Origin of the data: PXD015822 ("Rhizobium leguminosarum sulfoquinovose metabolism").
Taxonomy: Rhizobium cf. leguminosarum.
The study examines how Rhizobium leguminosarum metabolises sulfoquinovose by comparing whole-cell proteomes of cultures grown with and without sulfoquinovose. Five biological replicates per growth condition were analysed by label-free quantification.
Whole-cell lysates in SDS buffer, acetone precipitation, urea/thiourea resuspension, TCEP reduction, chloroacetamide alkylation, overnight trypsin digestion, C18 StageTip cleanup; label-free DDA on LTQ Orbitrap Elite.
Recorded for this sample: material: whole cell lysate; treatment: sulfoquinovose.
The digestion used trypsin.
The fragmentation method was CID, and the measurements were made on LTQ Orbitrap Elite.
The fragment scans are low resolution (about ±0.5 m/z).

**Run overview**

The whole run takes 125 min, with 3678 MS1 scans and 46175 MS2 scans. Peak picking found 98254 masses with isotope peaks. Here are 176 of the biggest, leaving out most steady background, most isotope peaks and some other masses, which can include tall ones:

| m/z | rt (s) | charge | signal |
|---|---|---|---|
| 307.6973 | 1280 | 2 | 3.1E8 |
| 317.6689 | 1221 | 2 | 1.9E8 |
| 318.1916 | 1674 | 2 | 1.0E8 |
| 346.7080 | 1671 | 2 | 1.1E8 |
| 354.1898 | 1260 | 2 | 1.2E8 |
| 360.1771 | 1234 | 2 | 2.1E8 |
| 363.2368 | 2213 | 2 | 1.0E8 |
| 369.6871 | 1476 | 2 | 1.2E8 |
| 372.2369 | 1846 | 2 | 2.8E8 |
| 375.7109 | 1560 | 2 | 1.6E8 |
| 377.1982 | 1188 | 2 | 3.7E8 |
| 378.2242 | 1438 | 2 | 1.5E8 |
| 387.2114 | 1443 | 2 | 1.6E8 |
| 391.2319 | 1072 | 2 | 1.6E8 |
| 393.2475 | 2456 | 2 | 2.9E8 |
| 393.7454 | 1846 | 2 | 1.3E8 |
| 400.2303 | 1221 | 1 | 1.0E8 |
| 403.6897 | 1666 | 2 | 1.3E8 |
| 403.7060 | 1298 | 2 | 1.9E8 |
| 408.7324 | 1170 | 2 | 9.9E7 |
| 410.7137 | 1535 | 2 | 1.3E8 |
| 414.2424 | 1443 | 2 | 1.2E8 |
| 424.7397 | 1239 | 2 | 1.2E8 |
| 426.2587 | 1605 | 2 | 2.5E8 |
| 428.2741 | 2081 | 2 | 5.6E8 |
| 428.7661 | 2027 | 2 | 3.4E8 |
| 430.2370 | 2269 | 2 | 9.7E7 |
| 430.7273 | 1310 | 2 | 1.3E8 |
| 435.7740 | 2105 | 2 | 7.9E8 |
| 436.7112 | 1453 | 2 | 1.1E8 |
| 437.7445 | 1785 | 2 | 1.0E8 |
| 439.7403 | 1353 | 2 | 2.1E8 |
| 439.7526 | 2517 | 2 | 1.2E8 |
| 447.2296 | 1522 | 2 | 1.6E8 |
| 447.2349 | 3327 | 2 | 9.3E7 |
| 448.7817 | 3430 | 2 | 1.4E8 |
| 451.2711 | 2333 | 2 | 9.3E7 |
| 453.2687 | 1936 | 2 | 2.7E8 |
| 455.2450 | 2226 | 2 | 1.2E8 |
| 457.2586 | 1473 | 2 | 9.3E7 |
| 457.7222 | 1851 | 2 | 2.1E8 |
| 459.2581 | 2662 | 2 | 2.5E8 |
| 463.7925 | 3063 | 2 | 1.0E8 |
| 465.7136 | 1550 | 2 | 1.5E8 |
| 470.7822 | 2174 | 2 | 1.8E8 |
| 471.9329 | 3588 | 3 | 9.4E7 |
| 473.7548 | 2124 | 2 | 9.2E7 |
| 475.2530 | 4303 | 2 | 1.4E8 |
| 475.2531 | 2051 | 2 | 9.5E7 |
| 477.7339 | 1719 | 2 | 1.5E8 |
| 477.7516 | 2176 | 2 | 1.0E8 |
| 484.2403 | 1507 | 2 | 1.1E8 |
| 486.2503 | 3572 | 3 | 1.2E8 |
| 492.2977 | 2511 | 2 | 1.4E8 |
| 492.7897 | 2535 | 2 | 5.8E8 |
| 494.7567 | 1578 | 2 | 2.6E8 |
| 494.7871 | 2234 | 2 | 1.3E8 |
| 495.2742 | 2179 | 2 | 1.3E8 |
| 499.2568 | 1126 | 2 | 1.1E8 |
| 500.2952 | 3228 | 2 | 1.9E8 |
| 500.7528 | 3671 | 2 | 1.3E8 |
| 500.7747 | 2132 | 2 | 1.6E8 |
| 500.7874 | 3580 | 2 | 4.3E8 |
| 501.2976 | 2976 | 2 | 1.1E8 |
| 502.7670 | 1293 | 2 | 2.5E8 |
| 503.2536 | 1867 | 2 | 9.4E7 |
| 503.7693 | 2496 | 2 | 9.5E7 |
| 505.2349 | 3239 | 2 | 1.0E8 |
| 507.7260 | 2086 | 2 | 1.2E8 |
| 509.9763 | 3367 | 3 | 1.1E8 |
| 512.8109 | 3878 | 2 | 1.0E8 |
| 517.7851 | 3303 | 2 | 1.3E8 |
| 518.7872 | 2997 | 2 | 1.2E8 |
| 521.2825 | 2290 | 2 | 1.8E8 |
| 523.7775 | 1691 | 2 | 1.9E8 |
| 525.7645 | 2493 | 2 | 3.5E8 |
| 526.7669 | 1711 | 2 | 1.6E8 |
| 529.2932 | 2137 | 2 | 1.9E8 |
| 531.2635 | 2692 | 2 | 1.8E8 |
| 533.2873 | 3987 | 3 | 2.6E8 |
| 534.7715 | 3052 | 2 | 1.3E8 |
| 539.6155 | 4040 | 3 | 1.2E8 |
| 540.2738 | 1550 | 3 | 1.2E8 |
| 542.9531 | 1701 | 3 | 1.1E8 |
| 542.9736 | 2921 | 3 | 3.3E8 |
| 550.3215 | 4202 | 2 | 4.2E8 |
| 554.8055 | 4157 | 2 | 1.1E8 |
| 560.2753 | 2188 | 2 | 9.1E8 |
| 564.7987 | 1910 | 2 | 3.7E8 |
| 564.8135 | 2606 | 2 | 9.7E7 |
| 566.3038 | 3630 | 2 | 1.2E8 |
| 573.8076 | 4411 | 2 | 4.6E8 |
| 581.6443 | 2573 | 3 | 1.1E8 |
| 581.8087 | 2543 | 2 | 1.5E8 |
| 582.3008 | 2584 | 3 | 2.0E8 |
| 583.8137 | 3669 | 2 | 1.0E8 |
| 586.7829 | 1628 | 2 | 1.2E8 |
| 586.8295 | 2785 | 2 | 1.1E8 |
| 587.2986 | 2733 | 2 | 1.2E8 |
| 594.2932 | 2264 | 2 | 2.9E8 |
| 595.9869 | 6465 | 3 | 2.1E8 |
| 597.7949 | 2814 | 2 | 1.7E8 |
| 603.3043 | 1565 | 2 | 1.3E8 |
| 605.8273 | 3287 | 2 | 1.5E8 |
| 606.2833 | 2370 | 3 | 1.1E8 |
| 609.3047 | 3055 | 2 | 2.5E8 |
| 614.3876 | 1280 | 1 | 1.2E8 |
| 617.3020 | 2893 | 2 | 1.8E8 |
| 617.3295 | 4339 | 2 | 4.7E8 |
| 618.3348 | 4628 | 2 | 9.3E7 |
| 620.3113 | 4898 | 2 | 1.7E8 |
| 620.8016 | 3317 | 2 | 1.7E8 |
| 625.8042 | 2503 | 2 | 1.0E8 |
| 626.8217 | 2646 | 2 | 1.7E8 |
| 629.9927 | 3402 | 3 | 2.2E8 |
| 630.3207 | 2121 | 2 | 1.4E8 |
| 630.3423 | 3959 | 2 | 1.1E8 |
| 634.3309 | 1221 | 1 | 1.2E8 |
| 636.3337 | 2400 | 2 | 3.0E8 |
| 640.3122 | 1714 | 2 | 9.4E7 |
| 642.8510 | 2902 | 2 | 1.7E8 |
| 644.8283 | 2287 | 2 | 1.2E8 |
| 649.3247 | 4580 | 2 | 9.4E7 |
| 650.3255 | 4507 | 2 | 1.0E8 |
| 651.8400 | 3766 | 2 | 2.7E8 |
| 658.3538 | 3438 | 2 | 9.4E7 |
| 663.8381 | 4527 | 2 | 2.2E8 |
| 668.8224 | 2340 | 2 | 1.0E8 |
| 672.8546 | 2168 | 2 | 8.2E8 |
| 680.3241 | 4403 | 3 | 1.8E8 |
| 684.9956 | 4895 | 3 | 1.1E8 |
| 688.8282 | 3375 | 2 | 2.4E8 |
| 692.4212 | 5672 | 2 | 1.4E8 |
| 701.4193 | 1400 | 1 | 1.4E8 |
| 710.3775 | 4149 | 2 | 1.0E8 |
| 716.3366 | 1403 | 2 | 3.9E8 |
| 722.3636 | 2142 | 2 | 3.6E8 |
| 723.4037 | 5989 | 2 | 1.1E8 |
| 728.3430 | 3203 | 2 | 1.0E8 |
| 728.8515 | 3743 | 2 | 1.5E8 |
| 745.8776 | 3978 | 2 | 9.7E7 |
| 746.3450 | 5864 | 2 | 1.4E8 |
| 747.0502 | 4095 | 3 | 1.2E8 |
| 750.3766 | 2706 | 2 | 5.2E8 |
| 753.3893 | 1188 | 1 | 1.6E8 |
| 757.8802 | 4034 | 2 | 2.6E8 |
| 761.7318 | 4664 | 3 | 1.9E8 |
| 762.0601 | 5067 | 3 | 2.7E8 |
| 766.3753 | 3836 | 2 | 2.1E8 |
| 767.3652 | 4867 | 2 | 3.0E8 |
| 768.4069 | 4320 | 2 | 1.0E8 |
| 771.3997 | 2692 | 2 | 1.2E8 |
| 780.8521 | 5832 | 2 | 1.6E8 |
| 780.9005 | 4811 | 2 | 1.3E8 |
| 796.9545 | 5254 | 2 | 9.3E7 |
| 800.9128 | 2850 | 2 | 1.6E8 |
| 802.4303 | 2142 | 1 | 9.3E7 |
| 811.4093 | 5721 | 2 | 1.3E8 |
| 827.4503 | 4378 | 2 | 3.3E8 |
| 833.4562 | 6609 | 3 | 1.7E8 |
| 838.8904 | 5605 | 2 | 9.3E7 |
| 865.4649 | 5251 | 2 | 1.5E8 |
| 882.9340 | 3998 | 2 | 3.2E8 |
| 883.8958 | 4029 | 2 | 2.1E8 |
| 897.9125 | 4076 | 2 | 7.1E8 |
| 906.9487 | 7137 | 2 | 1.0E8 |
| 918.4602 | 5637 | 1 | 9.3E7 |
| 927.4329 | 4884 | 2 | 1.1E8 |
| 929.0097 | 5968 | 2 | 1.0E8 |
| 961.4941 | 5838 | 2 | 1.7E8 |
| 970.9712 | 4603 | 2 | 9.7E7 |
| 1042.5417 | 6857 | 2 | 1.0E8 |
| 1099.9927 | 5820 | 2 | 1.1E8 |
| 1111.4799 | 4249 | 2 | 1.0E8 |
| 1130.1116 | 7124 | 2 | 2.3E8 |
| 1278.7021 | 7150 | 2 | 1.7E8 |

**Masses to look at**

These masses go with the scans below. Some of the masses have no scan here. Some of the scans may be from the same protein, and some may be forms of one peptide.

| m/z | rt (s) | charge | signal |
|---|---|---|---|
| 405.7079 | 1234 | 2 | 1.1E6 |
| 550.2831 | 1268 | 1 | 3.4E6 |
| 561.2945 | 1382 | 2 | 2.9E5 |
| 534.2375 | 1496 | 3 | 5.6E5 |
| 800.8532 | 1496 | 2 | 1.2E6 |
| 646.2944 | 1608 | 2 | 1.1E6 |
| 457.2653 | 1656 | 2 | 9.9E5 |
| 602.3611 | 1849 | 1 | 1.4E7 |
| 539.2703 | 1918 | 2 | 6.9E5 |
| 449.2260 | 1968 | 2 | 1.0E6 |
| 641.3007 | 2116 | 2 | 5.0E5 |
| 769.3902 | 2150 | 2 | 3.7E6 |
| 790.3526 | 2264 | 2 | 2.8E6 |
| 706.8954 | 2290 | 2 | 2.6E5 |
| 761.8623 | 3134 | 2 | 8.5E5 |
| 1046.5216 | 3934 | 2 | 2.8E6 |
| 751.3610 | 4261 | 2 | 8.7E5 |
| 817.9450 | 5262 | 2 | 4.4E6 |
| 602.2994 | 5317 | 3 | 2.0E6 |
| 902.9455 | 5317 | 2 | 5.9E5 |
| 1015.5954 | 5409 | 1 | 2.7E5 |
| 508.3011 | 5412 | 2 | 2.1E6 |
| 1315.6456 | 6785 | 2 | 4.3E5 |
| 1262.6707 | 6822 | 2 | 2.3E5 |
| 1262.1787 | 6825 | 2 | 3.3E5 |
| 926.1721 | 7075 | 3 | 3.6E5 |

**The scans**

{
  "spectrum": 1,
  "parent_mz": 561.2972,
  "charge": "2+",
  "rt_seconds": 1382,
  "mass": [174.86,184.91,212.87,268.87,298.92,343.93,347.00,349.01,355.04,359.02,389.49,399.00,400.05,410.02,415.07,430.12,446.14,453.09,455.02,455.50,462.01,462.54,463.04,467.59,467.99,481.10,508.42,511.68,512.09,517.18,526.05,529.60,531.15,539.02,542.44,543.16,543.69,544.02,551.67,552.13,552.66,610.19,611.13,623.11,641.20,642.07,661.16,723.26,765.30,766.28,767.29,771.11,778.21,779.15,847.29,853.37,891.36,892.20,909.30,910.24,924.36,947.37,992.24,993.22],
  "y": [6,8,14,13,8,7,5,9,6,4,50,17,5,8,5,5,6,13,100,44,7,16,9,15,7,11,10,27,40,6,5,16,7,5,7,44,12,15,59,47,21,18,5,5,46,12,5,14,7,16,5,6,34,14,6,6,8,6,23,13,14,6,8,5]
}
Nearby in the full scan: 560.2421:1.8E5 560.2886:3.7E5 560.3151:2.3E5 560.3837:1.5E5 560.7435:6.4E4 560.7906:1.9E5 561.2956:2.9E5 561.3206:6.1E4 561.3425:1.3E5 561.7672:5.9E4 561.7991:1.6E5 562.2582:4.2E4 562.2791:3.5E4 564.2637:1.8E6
Likeliest peptide: VLMHELSHR
Confidence: very strong
Explained peaks:
455.02: y7(2+)
389.49: y6(2+)
552.13: p-18(2+)
641.20: y5
512.09: y4
778.21: y6
511.68: y8(2+)
909.30: y7
610.19: b5
399.00: y3
723.26: b6
212.87: b2
779.15: y6 13C
453.09: a4
910.24: y7 13C
642.07: y5 13C
481.10: b4
463.04: b4-18
891.36: y7-18
343.93: b3
947.37: b8
174.86: y1
623.11: y5-18
611.13: b5 13C
400.05: y3 13C

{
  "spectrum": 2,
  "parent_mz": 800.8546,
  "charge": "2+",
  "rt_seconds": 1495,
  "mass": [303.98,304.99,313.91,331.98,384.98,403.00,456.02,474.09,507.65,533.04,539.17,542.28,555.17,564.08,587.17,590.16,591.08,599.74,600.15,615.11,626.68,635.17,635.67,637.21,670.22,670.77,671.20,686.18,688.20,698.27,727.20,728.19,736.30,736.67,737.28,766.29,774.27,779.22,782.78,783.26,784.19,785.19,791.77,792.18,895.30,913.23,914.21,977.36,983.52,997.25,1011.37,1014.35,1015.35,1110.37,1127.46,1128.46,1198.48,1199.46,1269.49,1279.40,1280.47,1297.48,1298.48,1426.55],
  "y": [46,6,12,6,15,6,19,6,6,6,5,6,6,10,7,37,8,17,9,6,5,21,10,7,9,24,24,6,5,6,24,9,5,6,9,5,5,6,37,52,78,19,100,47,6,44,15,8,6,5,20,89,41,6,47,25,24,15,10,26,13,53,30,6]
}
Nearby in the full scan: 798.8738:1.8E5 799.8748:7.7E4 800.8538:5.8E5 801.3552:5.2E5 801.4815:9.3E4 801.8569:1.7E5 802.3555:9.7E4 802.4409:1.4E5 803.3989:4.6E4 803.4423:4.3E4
Likeliest peptide: EMAAALTEGHGNDER
Confidence: very strong
Explained peaks:
791.77: p-18(2+)
1014.35: y9
784.19: y7
1297.48: b13
1127.46: y10
303.98: y2 or a3
913.23: y8
1015.35: y9 13C
590.16: y5
1298.48: b13 13C
1279.40: b13-18
1128.46: y10 13C
727.20: y6
1198.48: y11
670.77: y13(2+)
635.17: y12(2+)
1011.37: b10
456.02: b5-18
785.19: y7 13C
599.74: y11(2+)
914.21: y8 13C
1199.46: y11 13C
384.98: b4-18
313.91: b3-18
1269.49: y12
564.08: y10(2+)
728.19: y6 13C
670.22: b7-18
591.08: y5 13C
587.17: b6
1426.55: b14
1110.37: y10-17
555.17: y10-18(2+)
331.98: b3
895.30: y8-18
403.00: b4
507.65: y9(2+)
474.09: b5
533.04: y4
736.30: y14(2+)
997.25: y9-17
766.29: y7-18
688.20: b7

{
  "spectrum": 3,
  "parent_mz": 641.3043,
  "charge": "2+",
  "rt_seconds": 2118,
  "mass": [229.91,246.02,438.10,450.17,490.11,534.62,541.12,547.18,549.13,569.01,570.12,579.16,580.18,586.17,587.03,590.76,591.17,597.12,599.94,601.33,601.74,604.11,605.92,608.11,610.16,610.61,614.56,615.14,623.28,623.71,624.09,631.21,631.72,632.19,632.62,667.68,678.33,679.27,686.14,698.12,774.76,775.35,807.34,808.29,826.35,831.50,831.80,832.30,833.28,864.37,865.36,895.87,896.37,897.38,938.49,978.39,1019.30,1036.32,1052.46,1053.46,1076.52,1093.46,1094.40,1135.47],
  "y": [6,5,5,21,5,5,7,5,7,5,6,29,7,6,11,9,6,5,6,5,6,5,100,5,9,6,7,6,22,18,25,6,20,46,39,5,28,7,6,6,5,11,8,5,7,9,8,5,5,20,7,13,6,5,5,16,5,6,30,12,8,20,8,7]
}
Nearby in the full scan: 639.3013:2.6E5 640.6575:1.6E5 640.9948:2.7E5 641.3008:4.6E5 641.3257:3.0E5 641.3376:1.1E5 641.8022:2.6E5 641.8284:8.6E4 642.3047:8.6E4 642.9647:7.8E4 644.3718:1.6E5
Likeliest peptide: TSDNGEVEGFVK
Confidence: strong
Explained peaks:
632.19: p-18(2+)
579.16: y5
678.33: y6
450.17: y4
1093.46: y10
864.37: y8
978.39: y9
587.03: b6-17
590.76: y11(2+)
807.34: y7
1094.40: y10 13C
1135.47: b11
679.27: y6 13C
865.36: y8 13C
580.18: y5 13C
686.14: b7-17
1036.32: b10
586.17: b6-18
832.30: b8
246.02: y2
1019.30: b10-17
808.29: y7 13C
604.11: b6
547.18: y10(2+)

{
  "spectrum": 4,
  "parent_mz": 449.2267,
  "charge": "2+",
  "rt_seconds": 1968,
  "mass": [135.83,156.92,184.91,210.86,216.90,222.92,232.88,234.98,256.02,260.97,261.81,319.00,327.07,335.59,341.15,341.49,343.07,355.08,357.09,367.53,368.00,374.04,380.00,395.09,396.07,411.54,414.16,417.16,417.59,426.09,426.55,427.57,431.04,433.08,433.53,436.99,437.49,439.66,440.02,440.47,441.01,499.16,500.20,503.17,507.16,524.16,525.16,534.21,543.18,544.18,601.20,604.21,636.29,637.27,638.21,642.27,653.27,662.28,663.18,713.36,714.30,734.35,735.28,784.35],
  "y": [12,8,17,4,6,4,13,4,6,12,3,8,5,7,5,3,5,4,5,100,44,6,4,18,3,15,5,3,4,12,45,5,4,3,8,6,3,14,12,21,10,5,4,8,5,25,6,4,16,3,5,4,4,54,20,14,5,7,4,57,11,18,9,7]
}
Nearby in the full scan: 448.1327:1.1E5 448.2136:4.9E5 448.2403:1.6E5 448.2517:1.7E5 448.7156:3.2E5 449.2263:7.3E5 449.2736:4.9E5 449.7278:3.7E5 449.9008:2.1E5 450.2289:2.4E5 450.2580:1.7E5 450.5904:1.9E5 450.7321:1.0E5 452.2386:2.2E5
Likeliest peptide: YPLEGYR
Confidence: strong
Explained peaks:
367.53: y6(2+)
637.27: y5
524.16: y4
440.47: p-18(2+)
638.21: y5 13C
734.35: y6
395.09: y3
260.97: b2
735.28: y6 13C
319.00: y5(2+)
503.17: b4
525.16: y4 13C
374.04: b3
507.16: y4-17
396.07: y3 13C

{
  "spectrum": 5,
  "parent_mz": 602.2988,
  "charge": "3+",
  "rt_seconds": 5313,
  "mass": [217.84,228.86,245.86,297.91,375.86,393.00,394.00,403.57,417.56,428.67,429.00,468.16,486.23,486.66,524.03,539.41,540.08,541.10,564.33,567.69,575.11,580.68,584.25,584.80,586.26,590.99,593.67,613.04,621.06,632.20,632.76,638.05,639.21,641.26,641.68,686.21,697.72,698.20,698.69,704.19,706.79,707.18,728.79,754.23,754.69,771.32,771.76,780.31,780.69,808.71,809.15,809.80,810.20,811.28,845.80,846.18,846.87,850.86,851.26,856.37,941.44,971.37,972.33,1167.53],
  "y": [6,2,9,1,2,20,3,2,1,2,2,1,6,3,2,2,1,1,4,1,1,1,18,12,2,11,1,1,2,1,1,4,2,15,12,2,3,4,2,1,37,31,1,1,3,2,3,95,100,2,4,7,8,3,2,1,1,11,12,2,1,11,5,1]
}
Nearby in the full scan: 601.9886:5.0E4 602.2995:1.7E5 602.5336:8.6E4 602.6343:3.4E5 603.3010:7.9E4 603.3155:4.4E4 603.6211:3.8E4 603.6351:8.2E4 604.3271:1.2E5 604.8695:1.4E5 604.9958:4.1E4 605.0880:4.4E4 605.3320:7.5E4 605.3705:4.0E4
Likeliest peptide: NMFMNPVN[Deamidated]GLFAHLAK
Confidence: very strong
Explained peaks:
780.69: y14(2+)
706.79: y13(2+)
393.00: b3
584.25: y11(2+)
641.26: y12(2+)
971.37: y9
245.86: b2
486.23: y9(2+)
972.33: y9 13C
638.05: b5
394.00: b3 13C
428.67: y8(2+)
856.37: y8
228.86: b2-17
686.21: y6
639.21: b5 13C
1167.53: y11

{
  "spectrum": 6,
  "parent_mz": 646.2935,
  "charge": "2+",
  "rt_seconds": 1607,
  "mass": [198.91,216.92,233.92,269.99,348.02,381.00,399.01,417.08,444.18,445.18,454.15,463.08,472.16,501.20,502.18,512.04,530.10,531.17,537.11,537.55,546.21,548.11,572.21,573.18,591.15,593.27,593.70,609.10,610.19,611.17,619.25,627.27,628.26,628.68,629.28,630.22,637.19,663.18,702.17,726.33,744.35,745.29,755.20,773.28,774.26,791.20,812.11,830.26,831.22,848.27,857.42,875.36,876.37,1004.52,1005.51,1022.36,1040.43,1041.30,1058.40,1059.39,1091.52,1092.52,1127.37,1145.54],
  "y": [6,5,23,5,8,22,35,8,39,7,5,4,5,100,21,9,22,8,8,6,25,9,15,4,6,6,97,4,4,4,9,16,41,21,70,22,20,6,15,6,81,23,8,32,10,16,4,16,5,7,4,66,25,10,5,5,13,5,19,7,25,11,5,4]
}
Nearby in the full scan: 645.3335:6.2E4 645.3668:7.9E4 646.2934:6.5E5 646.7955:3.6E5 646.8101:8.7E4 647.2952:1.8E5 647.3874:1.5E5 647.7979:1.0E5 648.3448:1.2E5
Likeliest peptide: EASEMDGAGPISK
Confidence: very strong
Explained peaks:
501.20: y5
744.35: y8
629.28: y7
875.36: y9
444.18: y4
399.01: b4-18
773.28: b8-18
876.37: y9 13C
1091.52: y11
546.21: y11(2+)
745.29: y8 13C
530.10: b5-18
630.22: y7 13C
502.18: y5 13C
637.19: p-18(2+)
1058.40: b11
830.26: b9-18
791.20: b8
702.17: b7-18
572.21: y6
1040.43: b11-18
1092.52: y11 13C
1004.52: y10
774.26: b8-18 13C
548.11: b5
417.08: b4
531.17: b5-18 13C
848.27: b9
445.18: y4 13C
1059.39: b11 13C
663.18: b6
726.33: y8-18
269.99: b3-18
1005.51: y10 13C
1041.30: b11-18 13C
1127.37: b12-18
857.42: y9-18
573.18: y6 13C

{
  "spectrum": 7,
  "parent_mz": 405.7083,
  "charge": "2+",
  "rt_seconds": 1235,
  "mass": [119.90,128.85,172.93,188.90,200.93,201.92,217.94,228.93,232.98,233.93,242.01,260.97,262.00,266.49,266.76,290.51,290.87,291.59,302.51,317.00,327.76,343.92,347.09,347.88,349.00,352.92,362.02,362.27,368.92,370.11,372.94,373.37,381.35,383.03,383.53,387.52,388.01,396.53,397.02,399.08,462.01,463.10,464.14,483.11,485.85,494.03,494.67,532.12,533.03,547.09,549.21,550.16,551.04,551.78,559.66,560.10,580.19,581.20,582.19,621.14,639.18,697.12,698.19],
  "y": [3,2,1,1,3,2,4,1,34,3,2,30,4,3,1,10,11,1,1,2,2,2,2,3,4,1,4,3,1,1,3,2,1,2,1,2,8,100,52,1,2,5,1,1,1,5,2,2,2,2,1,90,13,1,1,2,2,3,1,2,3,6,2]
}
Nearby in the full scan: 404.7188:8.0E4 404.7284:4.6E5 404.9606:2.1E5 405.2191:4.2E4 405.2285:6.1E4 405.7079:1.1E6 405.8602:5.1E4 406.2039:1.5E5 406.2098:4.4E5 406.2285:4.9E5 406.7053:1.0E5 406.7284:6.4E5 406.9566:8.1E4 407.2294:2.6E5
Likeliest peptide: LFSNSSR
Confidence: very strong
Explained peaks:
396.53: p-18(2+)
550.16: y5
232.98: a2
260.97: b2
551.04: y5 13C
697.12: y6
463.10: y4
262.00: y2
349.00: y3
119.90: imm. F
698.19: y6 13C
464.14: y4 13C

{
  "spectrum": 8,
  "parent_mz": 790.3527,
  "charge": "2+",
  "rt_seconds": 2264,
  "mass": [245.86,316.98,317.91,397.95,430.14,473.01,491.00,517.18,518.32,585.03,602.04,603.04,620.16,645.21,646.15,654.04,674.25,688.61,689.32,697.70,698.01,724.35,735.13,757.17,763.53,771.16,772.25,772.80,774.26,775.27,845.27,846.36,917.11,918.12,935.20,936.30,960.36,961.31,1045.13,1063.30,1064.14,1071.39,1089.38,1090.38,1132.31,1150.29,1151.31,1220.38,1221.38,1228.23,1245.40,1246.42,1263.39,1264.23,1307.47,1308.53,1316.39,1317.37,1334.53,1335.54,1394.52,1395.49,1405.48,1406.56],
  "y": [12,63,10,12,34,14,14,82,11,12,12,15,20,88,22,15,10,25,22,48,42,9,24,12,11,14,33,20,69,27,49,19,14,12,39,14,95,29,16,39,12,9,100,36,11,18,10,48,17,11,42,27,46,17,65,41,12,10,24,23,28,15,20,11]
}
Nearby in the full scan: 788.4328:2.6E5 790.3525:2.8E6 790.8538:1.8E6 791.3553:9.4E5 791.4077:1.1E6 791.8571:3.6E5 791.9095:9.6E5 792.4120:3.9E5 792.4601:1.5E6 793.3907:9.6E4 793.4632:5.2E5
Likeliest peptide: NASSMEDAEQSIAAR
Confidence: very strong
Explained peaks:
1089.38: y10
960.36: y9
645.21: y6
517.18: y5
774.26: y7
1307.47: y12
316.98: y3
845.27: y8
697.70: y13(2+)
1220.38: y11
1263.39: b12
1245.40: b12-18
1308.53: y12 13C
1063.30: b10
935.20: b9
1090.38: y10 13C
430.14: y4
961.31: y9 13C
1394.52: y13
775.27: y7 13C
1246.42: b12-18 13C
1334.53: b13
735.13: b7
1335.54: b13 13C
646.15: y6 13C
620.16: b6
1405.48: b14
846.36: y8 13C
1150.29: b11
1264.23: b12 13C
1221.38: y11 13C
603.04: b6-17
1395.49: y13 13C
491.00: b5
917.11: b9-18
936.30: b9 13C
473.01: b5-18
1064.14: b10 13C
1316.39: b13-18
602.04: b6-18
518.32: y5 13C
1132.31: b11-18
1406.56: b14 13C
1151.31: b11 13C
1071.39: y10-18
724.35: y14-18(2+)

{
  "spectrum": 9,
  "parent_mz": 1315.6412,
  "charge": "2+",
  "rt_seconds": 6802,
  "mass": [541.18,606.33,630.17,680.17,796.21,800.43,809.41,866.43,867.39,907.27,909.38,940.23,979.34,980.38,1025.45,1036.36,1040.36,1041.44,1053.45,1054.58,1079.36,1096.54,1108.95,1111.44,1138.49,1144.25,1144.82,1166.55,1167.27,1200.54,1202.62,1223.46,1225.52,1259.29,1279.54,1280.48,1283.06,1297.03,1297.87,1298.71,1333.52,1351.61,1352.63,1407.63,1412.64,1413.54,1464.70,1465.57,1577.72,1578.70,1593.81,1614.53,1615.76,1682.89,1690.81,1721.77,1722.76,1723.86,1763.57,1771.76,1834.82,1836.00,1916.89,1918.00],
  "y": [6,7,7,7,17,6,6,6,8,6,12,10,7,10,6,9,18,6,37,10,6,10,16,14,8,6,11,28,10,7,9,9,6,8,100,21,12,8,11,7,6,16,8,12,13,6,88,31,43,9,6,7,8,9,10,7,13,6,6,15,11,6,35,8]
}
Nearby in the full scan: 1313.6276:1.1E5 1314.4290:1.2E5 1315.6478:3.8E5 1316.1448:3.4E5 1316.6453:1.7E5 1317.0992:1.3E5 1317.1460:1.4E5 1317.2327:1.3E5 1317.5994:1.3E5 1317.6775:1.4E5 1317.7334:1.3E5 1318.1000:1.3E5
Likeliest peptide: ILGWDEPEIIGQPAAMIFTEEDR
Confidence: very strong
Explained peaks:
1279.54: y11
1464.70: y13
1577.72: y14
1053.45: b9
1916.89: y17
1465.57: y13 13C
1166.55: b10
1280.48: y11 13C
1040.36: y8
796.21: y6
1351.61: b12
1111.44: y9
909.38: y7
1407.63: y12
1834.82: b17
1690.81: y15
1054.58: b9 13C
1202.62: y21(2+)
1223.46: b11
1578.70: y14 13C
1352.63: b12 13C
1138.49: a10
1259.29: y22(2+)
1918.00: y17 13C
1721.77: b16
1836.00: b17 13C
1333.52: b12-18
1025.45: a9
1041.44: y8 13C

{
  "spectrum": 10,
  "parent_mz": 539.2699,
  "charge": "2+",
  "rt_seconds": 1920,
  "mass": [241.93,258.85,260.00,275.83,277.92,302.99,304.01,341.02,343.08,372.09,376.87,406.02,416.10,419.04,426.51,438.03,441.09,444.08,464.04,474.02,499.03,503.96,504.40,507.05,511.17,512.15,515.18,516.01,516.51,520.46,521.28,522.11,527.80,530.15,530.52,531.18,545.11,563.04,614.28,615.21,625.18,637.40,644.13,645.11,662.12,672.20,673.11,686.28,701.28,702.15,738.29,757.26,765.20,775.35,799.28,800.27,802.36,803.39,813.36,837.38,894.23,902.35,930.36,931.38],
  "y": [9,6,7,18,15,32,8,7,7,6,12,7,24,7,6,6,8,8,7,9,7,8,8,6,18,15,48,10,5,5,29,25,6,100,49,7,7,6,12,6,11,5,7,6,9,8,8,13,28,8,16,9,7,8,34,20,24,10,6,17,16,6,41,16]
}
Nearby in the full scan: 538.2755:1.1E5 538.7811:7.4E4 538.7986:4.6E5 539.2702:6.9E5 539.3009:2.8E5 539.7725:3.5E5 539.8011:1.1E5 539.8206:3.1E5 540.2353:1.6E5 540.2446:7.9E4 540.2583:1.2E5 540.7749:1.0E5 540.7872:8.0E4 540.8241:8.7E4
Likeliest peptide: C[Carbamidomethyl]DTSVVLGAR
Confidence: very strong
Explained peaks:
530.15: p-18(2+)
515.18: y5
302.99: y3
701.28: y7
416.10: y4
802.36: y8
275.83: b2
614.28: y6
376.87: b3
803.39: y8 13C
516.01: y5 13C
757.26: b7-18
662.12: b6
702.15: y7 13C
775.35: b7
464.04: b4
545.11: b5-18
644.13: b6-18
563.04: b5
615.21: y6 13C

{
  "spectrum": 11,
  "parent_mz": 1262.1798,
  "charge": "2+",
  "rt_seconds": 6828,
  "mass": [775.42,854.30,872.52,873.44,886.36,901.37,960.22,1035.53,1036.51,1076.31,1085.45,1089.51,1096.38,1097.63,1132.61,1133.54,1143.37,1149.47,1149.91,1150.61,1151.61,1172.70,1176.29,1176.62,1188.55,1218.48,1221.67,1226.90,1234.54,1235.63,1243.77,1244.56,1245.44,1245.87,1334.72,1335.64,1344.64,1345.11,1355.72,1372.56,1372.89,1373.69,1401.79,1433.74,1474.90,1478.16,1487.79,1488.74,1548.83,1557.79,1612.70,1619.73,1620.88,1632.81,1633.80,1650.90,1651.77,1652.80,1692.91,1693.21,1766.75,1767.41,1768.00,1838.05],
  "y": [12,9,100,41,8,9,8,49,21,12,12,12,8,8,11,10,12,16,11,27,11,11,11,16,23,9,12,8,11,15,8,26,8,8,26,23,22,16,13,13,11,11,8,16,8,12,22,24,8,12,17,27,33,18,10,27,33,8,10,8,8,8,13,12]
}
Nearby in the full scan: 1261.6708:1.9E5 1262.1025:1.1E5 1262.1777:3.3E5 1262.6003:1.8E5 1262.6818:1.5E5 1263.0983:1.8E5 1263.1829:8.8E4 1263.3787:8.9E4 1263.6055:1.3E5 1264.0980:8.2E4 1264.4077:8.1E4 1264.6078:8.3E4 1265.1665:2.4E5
Likeliest peptide: LVNSSLAAFGEVALDYPPTGFILK with an M+1 precursor
Confidence: strong
Explained peaks:
872.52: y8
1035.53: y9
873.44: y8 13C
1651.77: b16 13C
1620.88: y15 13C
1650.90: b16
1150.61: y10
1619.73: y15
1334.72: y12
1488.74: b15 13C
1335.64: y12 13C
1188.55: b12
1487.79: b15
1036.51: y9 13C
1632.81: b16-18
1433.74: y13
1355.72: b14-17
1372.56: b14
1089.51: b11
775.42: y7
1838.05: y17
1151.61: y10 13C
1132.61: y10-18
886.36: b9-17
1766.75: y16

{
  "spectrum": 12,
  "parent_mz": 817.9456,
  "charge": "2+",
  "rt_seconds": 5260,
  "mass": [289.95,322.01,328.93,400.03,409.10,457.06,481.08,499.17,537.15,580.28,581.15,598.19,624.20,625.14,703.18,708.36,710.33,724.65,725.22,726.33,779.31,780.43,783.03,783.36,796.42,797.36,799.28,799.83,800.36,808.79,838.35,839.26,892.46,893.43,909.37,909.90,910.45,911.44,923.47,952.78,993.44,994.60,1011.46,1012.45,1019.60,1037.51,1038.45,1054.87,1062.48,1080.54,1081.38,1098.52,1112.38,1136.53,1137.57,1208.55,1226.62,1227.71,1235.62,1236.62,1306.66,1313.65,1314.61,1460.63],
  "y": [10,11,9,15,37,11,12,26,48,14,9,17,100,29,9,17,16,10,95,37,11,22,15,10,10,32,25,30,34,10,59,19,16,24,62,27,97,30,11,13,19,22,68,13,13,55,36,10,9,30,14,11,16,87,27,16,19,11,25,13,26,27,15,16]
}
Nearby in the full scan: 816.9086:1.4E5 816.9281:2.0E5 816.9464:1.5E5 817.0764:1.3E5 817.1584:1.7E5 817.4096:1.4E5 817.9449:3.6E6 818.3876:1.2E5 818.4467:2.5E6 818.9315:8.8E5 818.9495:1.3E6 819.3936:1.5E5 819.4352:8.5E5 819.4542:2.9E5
Likeliest peptide: NTLAVVQAITSQSFR
Confidence: very strong
Explained peaks:
624.20: y5
910.45: b9
725.22: y6
1136.53: y10
1011.46: b10
909.37: y8
838.35: y7
1037.51: y9
537.15: y4
409.10: y3
1038.45: y9 13C
797.36: b8
1080.54: b11-18
911.44: b9 13C
625.14: y5 13C
1313.65: b13
1137.57: y10 13C
1306.66: y12
499.17: b5
1235.62: y11
893.43: b9-17
780.43: b8-17
839.26: y7 13C
993.44: b10-18
1226.62: b12
708.36: b7-18
598.19: b6
710.33: y13(2+)
1208.55: b12-18
892.46: b9-18
1460.63: b14
400.03: b4
1314.61: b13 13C
1081.38: b11-18 13C
580.28: b6-18
1012.45: b10 13C
1236.62: y11 13C
322.01: y2
1227.71: b12 13C
779.31: b8-18
1098.52: b11
808.79: p-18(2+)

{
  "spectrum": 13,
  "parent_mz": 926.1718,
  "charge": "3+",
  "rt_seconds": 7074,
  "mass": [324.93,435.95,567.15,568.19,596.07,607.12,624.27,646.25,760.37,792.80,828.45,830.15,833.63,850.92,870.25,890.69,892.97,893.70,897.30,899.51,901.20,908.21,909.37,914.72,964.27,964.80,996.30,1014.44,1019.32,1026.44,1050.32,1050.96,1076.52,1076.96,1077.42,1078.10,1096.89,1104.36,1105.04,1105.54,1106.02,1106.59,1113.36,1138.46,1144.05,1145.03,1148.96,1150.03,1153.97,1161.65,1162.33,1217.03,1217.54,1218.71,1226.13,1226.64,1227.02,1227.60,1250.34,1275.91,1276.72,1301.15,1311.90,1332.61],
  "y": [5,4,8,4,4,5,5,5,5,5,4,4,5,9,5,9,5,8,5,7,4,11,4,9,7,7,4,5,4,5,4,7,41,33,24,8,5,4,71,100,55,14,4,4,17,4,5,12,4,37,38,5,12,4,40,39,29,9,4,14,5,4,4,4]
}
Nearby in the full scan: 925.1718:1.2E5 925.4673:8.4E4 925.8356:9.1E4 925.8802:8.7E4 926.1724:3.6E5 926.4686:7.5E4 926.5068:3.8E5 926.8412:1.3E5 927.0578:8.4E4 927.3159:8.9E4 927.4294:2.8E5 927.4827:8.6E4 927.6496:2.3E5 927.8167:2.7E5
Likeliest peptide: GPAVELGPQAALSFSLVLHELVTNANK with an M+1 precursor
Confidence: strong
Explained peaks:
1105.54: y21(2+)
1076.52: y20(2+)
1226.13: y23(2+)
1161.65: y22(2+)
1275.91: y24(2+)
1217.54: y23-18(2+) or y23-17(2+)
850.92: y24(3+)
964.27: y18(2+)
646.25: y6
892.97: y16(2+)
624.27: b7

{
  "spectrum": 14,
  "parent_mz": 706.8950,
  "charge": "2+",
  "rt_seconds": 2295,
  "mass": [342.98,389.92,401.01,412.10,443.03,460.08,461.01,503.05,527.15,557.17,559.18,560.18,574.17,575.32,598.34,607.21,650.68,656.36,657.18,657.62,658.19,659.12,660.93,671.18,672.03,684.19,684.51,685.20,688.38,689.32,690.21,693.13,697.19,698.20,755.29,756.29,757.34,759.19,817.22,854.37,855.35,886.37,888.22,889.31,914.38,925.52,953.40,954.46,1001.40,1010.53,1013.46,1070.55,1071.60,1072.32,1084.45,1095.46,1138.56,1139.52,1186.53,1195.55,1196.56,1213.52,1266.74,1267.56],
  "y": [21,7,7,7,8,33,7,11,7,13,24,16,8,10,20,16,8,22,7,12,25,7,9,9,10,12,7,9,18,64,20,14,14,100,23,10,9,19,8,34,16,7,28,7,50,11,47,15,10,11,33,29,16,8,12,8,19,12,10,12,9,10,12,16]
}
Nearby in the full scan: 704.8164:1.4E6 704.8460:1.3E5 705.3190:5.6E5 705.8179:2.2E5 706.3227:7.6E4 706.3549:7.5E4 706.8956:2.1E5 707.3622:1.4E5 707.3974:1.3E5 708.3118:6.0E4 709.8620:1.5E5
Likeliest peptide: RADAIEVVVGQGAK
Confidence: very strong
Explained peaks:
698.20: p-18(2+)
953.40: b9
854.37: b8
460.08: y5
1070.55: y11
658.19: y7
559.18: y6
755.29: b7
656.36: b6
342.98: b3
598.34: b12(2+)
1138.56: b11
855.35: b8 13C
1071.60: y11 13C
954.46: b9 13C
1139.52: b11 13C
1195.55: b12
1010.53: b10
756.29: b7 13C
757.34: y8
1196.56: b12 13C
527.15: b5
461.01: y5 13C
659.12: y7 13C
657.18: b6 13C
886.37: y9

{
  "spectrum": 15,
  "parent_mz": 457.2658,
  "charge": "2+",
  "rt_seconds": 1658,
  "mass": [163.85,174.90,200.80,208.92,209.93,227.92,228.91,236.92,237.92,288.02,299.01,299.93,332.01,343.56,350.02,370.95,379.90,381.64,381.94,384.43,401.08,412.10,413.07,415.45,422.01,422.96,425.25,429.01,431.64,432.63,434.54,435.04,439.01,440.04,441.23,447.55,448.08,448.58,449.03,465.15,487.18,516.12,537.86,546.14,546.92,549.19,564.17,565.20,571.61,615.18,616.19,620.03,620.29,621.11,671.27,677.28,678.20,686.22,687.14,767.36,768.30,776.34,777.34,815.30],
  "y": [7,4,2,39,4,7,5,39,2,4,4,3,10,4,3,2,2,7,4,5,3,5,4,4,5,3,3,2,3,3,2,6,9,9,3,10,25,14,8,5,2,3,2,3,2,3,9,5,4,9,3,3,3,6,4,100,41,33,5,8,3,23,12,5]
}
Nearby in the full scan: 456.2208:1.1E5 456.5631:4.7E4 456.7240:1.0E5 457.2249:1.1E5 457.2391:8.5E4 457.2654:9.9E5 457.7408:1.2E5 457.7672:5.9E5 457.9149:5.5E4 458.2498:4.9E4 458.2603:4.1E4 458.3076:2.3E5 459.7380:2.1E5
Likeliest peptide: HVLFELR
Confidence: weak
Explained peaks:
677.28: y5
678.20: y5 13C
208.92: a2
236.92: b2
448.08: p-18(2+)
776.34: y6
777.34: y6 13C
332.01: b3-18
564.17: y4
174.90: y1
288.02: y2
350.02: b3
546.14: y4-18

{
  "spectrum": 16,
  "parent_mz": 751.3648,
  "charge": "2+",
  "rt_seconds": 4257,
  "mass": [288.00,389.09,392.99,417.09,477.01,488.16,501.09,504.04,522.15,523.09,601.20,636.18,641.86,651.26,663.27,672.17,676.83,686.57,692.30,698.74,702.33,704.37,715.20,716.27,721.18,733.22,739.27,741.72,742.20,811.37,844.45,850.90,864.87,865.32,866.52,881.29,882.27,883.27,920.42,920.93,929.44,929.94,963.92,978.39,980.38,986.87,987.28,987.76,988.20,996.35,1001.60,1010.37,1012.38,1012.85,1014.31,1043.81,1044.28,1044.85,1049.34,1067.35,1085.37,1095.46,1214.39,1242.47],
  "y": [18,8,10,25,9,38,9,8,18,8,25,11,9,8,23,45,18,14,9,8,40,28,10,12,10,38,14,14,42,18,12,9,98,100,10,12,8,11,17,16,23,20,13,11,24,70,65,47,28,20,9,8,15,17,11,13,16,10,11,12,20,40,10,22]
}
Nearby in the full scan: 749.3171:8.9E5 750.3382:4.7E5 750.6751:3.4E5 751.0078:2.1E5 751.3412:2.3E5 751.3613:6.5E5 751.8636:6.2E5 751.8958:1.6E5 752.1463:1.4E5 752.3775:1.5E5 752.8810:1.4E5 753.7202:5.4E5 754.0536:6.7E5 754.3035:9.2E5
Likeliest peptide: SATFDDYTLAEIR
Confidence: very strong
Explained peaks:
865.32: y7
672.17: y11(2+)
742.20: p-18(2+)
702.33: y6
1095.46: y9
488.16: y4
417.09: y3
601.20: y5
980.38: y8
1242.47: y10
1085.37: b10
996.35: b9-18
288.00: y2
522.15: b5
1067.35: b10-18
1014.31: b9
883.27: b8-18
1214.39: b11
389.09: b4-18
504.04: b5-18

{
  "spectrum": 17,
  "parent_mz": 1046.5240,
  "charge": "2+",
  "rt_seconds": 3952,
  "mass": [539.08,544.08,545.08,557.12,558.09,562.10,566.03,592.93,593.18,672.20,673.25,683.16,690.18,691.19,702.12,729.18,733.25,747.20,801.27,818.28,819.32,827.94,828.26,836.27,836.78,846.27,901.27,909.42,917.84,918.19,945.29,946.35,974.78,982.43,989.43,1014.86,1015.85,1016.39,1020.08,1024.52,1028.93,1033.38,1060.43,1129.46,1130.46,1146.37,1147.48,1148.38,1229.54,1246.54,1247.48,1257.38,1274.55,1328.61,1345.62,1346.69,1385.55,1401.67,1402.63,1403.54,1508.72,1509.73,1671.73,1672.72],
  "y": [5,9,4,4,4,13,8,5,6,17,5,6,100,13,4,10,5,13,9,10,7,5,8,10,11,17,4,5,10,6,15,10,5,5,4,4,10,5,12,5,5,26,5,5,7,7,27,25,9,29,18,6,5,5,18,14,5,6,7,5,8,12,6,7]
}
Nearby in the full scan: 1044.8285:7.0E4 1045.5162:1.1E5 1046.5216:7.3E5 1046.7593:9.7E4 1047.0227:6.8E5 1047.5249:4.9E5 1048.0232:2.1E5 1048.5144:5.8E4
Likeliest peptide: unidentified

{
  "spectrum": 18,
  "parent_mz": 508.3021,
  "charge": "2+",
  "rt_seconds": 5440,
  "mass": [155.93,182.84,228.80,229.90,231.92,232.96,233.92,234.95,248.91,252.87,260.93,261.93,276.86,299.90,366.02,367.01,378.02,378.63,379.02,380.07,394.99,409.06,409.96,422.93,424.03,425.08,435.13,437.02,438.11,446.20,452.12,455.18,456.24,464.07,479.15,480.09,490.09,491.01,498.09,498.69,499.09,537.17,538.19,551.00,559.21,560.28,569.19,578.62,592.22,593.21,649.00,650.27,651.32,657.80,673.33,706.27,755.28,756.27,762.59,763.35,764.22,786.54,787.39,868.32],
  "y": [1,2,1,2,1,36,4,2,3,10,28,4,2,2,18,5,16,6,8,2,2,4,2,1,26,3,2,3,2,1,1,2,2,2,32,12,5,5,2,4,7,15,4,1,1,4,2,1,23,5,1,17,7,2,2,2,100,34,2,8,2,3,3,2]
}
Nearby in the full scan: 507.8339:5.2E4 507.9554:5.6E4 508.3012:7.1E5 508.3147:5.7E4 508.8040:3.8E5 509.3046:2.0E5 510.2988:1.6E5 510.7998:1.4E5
Likeliest peptide: FIYIILPH
Confidence: very strong
Explained peaks:
755.28: y6
232.96: a2
756.27: y6 13C
479.15: y4
260.93: b2
424.03: b3
592.22: y5
366.02: y3
650.27: b5
378.02: y6(2+)
537.17: b4
480.09: y4 13C
252.87: y2
763.35: b6
651.32: b5 13C
367.01: y3 13C
593.21: y5 13C
538.19: b4 13C
425.08: b3 13C
764.22: b6 13C

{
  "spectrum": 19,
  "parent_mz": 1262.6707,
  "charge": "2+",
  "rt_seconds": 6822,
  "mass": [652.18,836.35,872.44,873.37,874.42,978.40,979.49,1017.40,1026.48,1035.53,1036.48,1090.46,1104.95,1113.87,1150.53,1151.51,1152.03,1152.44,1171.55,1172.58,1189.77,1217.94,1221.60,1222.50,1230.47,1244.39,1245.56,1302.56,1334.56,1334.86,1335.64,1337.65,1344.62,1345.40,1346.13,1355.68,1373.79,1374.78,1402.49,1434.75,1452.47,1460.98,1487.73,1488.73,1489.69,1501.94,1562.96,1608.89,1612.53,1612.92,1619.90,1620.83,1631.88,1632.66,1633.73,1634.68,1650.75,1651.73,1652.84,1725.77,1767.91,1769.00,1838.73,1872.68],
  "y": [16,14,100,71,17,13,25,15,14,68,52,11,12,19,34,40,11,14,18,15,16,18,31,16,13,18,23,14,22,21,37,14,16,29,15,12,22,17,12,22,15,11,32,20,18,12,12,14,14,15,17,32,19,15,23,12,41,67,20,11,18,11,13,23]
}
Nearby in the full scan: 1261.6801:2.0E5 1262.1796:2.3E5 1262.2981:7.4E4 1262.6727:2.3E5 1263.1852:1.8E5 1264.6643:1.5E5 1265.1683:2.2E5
Likeliest peptide: LVN[Deamidated]SSLAAFGEVALDYPPTGFILK with an M+1 precursor
Confidence: moderate
Explained peaks:
872.44: y8
873.37: y8 13C
1035.53: y9
1651.73: b16
1036.48: y9 13C
1150.53: y10
1633.73: b16-18
1373.79: b14
1334.56: y12
1652.84: b16 13C
1171.55: b12-18
1619.90: y15
1374.78: b14 13C
1172.58: b12-18 13C
1355.68: b14-18
1634.68: b16-18 13C
1090.46: b11

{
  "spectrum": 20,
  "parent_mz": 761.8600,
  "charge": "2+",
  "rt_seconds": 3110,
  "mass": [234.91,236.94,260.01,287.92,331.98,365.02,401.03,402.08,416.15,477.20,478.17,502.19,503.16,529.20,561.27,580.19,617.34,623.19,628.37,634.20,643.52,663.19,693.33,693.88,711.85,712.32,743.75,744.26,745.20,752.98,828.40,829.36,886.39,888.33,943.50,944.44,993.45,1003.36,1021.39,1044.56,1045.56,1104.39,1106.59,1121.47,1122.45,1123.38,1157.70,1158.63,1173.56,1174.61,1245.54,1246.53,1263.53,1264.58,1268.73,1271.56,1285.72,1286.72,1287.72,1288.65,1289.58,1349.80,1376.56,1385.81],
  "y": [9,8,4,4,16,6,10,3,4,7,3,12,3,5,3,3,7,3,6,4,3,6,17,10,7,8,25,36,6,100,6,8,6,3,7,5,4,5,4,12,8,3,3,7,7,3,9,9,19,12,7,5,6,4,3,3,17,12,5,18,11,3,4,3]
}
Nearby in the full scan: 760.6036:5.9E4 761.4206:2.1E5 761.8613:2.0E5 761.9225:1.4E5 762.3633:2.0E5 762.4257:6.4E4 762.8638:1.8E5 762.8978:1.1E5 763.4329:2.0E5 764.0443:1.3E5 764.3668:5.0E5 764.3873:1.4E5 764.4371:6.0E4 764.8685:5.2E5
Likeliest peptide: HPDWTGPDDLEIK
Confidence: very strong
Explained peaks:
752.98: p-18(2+)
1173.56: y10
1288.65: y11
693.33: y12(2+)
331.98: b3-18
1174.61: y10 13C
502.19: y4
1289.58: y11 13C
234.91: b2
829.36: y7
1245.54: b11-18
617.34: y5
1263.53: b11
886.39: y8
1003.36: b9-18
1246.53: b11-18 13C
260.01: y2
1021.39: b9
1264.58: b11 13C
1376.56: b12
503.16: y4 13C
888.33: b8-18
1271.56: y11-17

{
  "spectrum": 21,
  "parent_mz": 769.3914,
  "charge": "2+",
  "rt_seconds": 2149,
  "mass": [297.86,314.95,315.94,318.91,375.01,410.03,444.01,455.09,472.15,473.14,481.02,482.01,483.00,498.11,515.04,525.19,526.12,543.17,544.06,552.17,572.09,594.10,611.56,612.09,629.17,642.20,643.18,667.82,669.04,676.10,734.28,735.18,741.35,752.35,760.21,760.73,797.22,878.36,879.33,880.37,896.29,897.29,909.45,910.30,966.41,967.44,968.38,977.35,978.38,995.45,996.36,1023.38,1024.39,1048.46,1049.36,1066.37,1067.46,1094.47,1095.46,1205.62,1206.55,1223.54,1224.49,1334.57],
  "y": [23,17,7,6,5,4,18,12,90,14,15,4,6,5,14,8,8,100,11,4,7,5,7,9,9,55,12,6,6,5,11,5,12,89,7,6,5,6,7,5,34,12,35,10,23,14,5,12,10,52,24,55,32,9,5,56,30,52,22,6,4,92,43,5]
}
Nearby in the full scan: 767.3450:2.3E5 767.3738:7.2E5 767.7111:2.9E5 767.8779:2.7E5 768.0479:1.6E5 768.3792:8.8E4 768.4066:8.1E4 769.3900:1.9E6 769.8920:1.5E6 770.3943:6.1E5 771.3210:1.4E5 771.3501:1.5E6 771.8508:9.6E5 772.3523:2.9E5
Likeliest peptide: WQEAGGPAVVAPNNK
Confidence: very strong
Explained peaks:
543.17: y5
1223.54: y13
472.15: y4
1066.37: b11
1023.38: y11
642.20: y6
995.45: b10
1094.47: y12
1224.49: y13 13C
909.45: y9
896.29: b9
1024.39: y11 13C
1067.46: b11 13C
996.36: b10 13C
297.86: b2-17
966.41: y10
1095.46: y12 13C
444.01: b3
314.95: b2
515.04: b4
473.14: y4 13C
967.44: y10 13C
741.35: y7
897.29: b9 13C
977.35: b10-18
455.09: y4-17 or y9(2+)
643.18: y6 13C
544.06: y5 13C
910.30: y9 13C
612.09: b6-17
629.17: b6
1048.46: b11-18
526.12: y5-17
525.19: y5-18
572.09: b5
879.33: b9-17
760.21: p-18(2+)
1205.62: y13-18
878.36: b9-18
498.11: b4-17
797.22: b8
880.37: b9-17 13C
375.01: y3
1334.57: y14-17

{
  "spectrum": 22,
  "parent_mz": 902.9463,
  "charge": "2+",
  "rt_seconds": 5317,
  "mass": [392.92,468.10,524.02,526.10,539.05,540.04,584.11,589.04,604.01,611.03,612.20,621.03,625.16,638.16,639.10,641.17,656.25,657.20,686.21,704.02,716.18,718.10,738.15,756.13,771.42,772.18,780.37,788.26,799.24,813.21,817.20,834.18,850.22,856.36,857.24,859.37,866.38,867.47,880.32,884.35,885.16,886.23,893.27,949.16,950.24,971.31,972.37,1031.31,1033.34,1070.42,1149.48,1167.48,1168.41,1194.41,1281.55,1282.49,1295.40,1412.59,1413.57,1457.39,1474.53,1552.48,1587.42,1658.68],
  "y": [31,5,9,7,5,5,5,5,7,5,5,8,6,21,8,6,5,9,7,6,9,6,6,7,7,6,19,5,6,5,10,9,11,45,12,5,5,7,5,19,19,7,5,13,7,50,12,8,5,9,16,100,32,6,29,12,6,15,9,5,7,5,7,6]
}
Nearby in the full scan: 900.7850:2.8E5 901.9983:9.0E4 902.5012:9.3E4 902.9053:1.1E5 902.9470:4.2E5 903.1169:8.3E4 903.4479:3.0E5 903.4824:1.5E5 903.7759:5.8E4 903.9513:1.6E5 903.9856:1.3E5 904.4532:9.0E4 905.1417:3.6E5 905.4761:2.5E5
Same neutral mass as scan 5, in a different charge state and at about the same time. Recurring here: scan 5's b5, y6, y8, y9, y11, y11(2+), y12(2+) and y14(2+).
Likeliest peptide: NMFMNPVN[Deamidated]GLFAHLAK
Confidence: very strong
Explained peaks:
1167.48: y11
971.31: y9
856.36: y8
1168.41: y11 13C
392.92: b3
1281.55: y12
638.16: b5
780.37: y14(2+)
1149.48: y11-18
1412.59: y13
949.16: b8
1282.49: y12 13C
857.24: y8 13C
972.37: y9 13C
817.20: b7-17
834.18: b7
524.02: b4
1413.57: y13 13C
1070.42: y10
639.10: b5 13C
621.03: b5-17
686.21: y6
1474.53: b13
950.24: b8 13C
799.24: y7
641.17: y12(2+)
718.10: b6-17
1658.68: b15
1457.39: b13-17
539.05: y5
584.11: y11(2+)
468.10: y4

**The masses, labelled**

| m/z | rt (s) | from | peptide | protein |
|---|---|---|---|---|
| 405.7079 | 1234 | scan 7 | LFSNSSR | Blue-light-activated histidine kinase (A0A7Y2W847) |
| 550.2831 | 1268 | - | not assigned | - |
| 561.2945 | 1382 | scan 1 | VLMHELSHR | Blue-light-activated histidine kinase (A0A7Y2W847) |
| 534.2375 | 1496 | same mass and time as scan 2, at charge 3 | EMAAALTEGHGNDER | Blue-light-activated histidine kinase (A0A7Y2W847) |
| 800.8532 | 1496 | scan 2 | EMAAALTEGHGNDER | Blue-light-activated histidine kinase (A0A7Y2W847) |
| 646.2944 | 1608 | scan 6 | EASEMDGAGPISK | Sugar ABC transporter permease (A0A154IE64) |
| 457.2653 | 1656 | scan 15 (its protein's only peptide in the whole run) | HVLFELR (only a guess) | GNAT family N-acetyltransferase (A0A8I2GS71), if the peptide is right (rests on one peptide) |
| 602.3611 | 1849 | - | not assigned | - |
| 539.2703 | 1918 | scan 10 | C[Carbamidomethyl]DTSVVLGAR | Glutamate synthase (A0A154IA88) |
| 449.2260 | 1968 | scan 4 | YPLEGYR | Glutamate synthase (A0A154IA88) |
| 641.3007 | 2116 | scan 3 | TSDNGEVEGFVK | Blue-light-activated histidine kinase (A0A7Y2W847) |
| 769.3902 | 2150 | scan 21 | WQEAGGPAVVAPNNK | Blue-light-activated histidine kinase (A0A7Y2W847) |
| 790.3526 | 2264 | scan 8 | NASSMEDAEQSIAAR | Blue-light-activated histidine kinase (A0A7Y2W847) |
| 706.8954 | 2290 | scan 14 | RADAIEVVVGQGAK | Glutamate synthase (A0A154IA88) |
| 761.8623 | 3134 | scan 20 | HPDWTGPDDLEIK | Glutamate synthase (A0A154IA88) |
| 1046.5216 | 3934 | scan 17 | not assigned | - |
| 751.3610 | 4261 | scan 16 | SATFDDYTLAEIR | Glutamate synthase (A0A154IA88) |
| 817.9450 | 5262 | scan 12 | NTLAVVQAITSQSFR | Blue-light-activated histidine kinase (A0A7Y2W847) |
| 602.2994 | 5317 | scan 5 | NMFMNPVN[Deamidated]GLFAHLAK | Sugar ABC transporter permease (A0A154IE64) |
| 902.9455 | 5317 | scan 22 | NMFMNPVN[Deamidated]GLFAHLAK | Sugar ABC transporter permease (A0A154IE64) |
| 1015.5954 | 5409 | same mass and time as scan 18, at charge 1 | FIYIILPH | Sugar ABC transporter permease (A0A154IE64) |
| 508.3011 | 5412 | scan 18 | FIYIILPH | Sugar ABC transporter permease (A0A154IE64) |
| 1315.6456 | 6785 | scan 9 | ILGWDEPEIIGQPAAMIFTEEDR | Blue-light-activated histidine kinase (A0A7Y2W847) |
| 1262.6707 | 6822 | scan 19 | LVN[Deamidated]SSLAAFGEVALDYPPTGFILK with an M+1 precursor (uncertain) | Blue-light-activated histidine kinase (A0A7Y2W847), if the peptide is right |
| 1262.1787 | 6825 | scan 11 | LVNSSLAAFGEVALDYPPTGFILK with an M+1 precursor | Blue-light-activated histidine kinase (A0A7Y2W847) |
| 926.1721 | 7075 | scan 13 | GPAVELGPQAALSFSLVLHELVTNANK with an M+1 precursor | Blue-light-activated histidine kinase (A0A7Y2W847) |

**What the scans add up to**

- Scans 1, 2, 3, 7, 8, 9, 11, 12, 13 and 21: 10 peptides of Blue-light-activated histidine kinase (HLI17_24485, A0A7Y2W847, Rhizobium laguerreae). These scans cover residues 5-11, 48-70, 78-92, 112-123, 140-148, 151-180, 224-250, 280-294 and 300-323 of its 341 residues. Scan 19 may belong here too.
- Scans 4, 10, 14, 16 and 20: 5 peptides of Glutamate synthase (A4A59_31555, A0A154IA88, Rhizobium leguminosarum). These scans cover residues 13-25, 60-66, 69-78, 155-168 and 202-214 of its 442 residues.
- Scans 5, 6, 18 and 22: 3 peptides of Sugar ABC transporter permease (A4A59_28330, A0A154IE64, Rhizobium leguminosarum). These scans cover residues 125-140 and 187-207 of its 290 residues.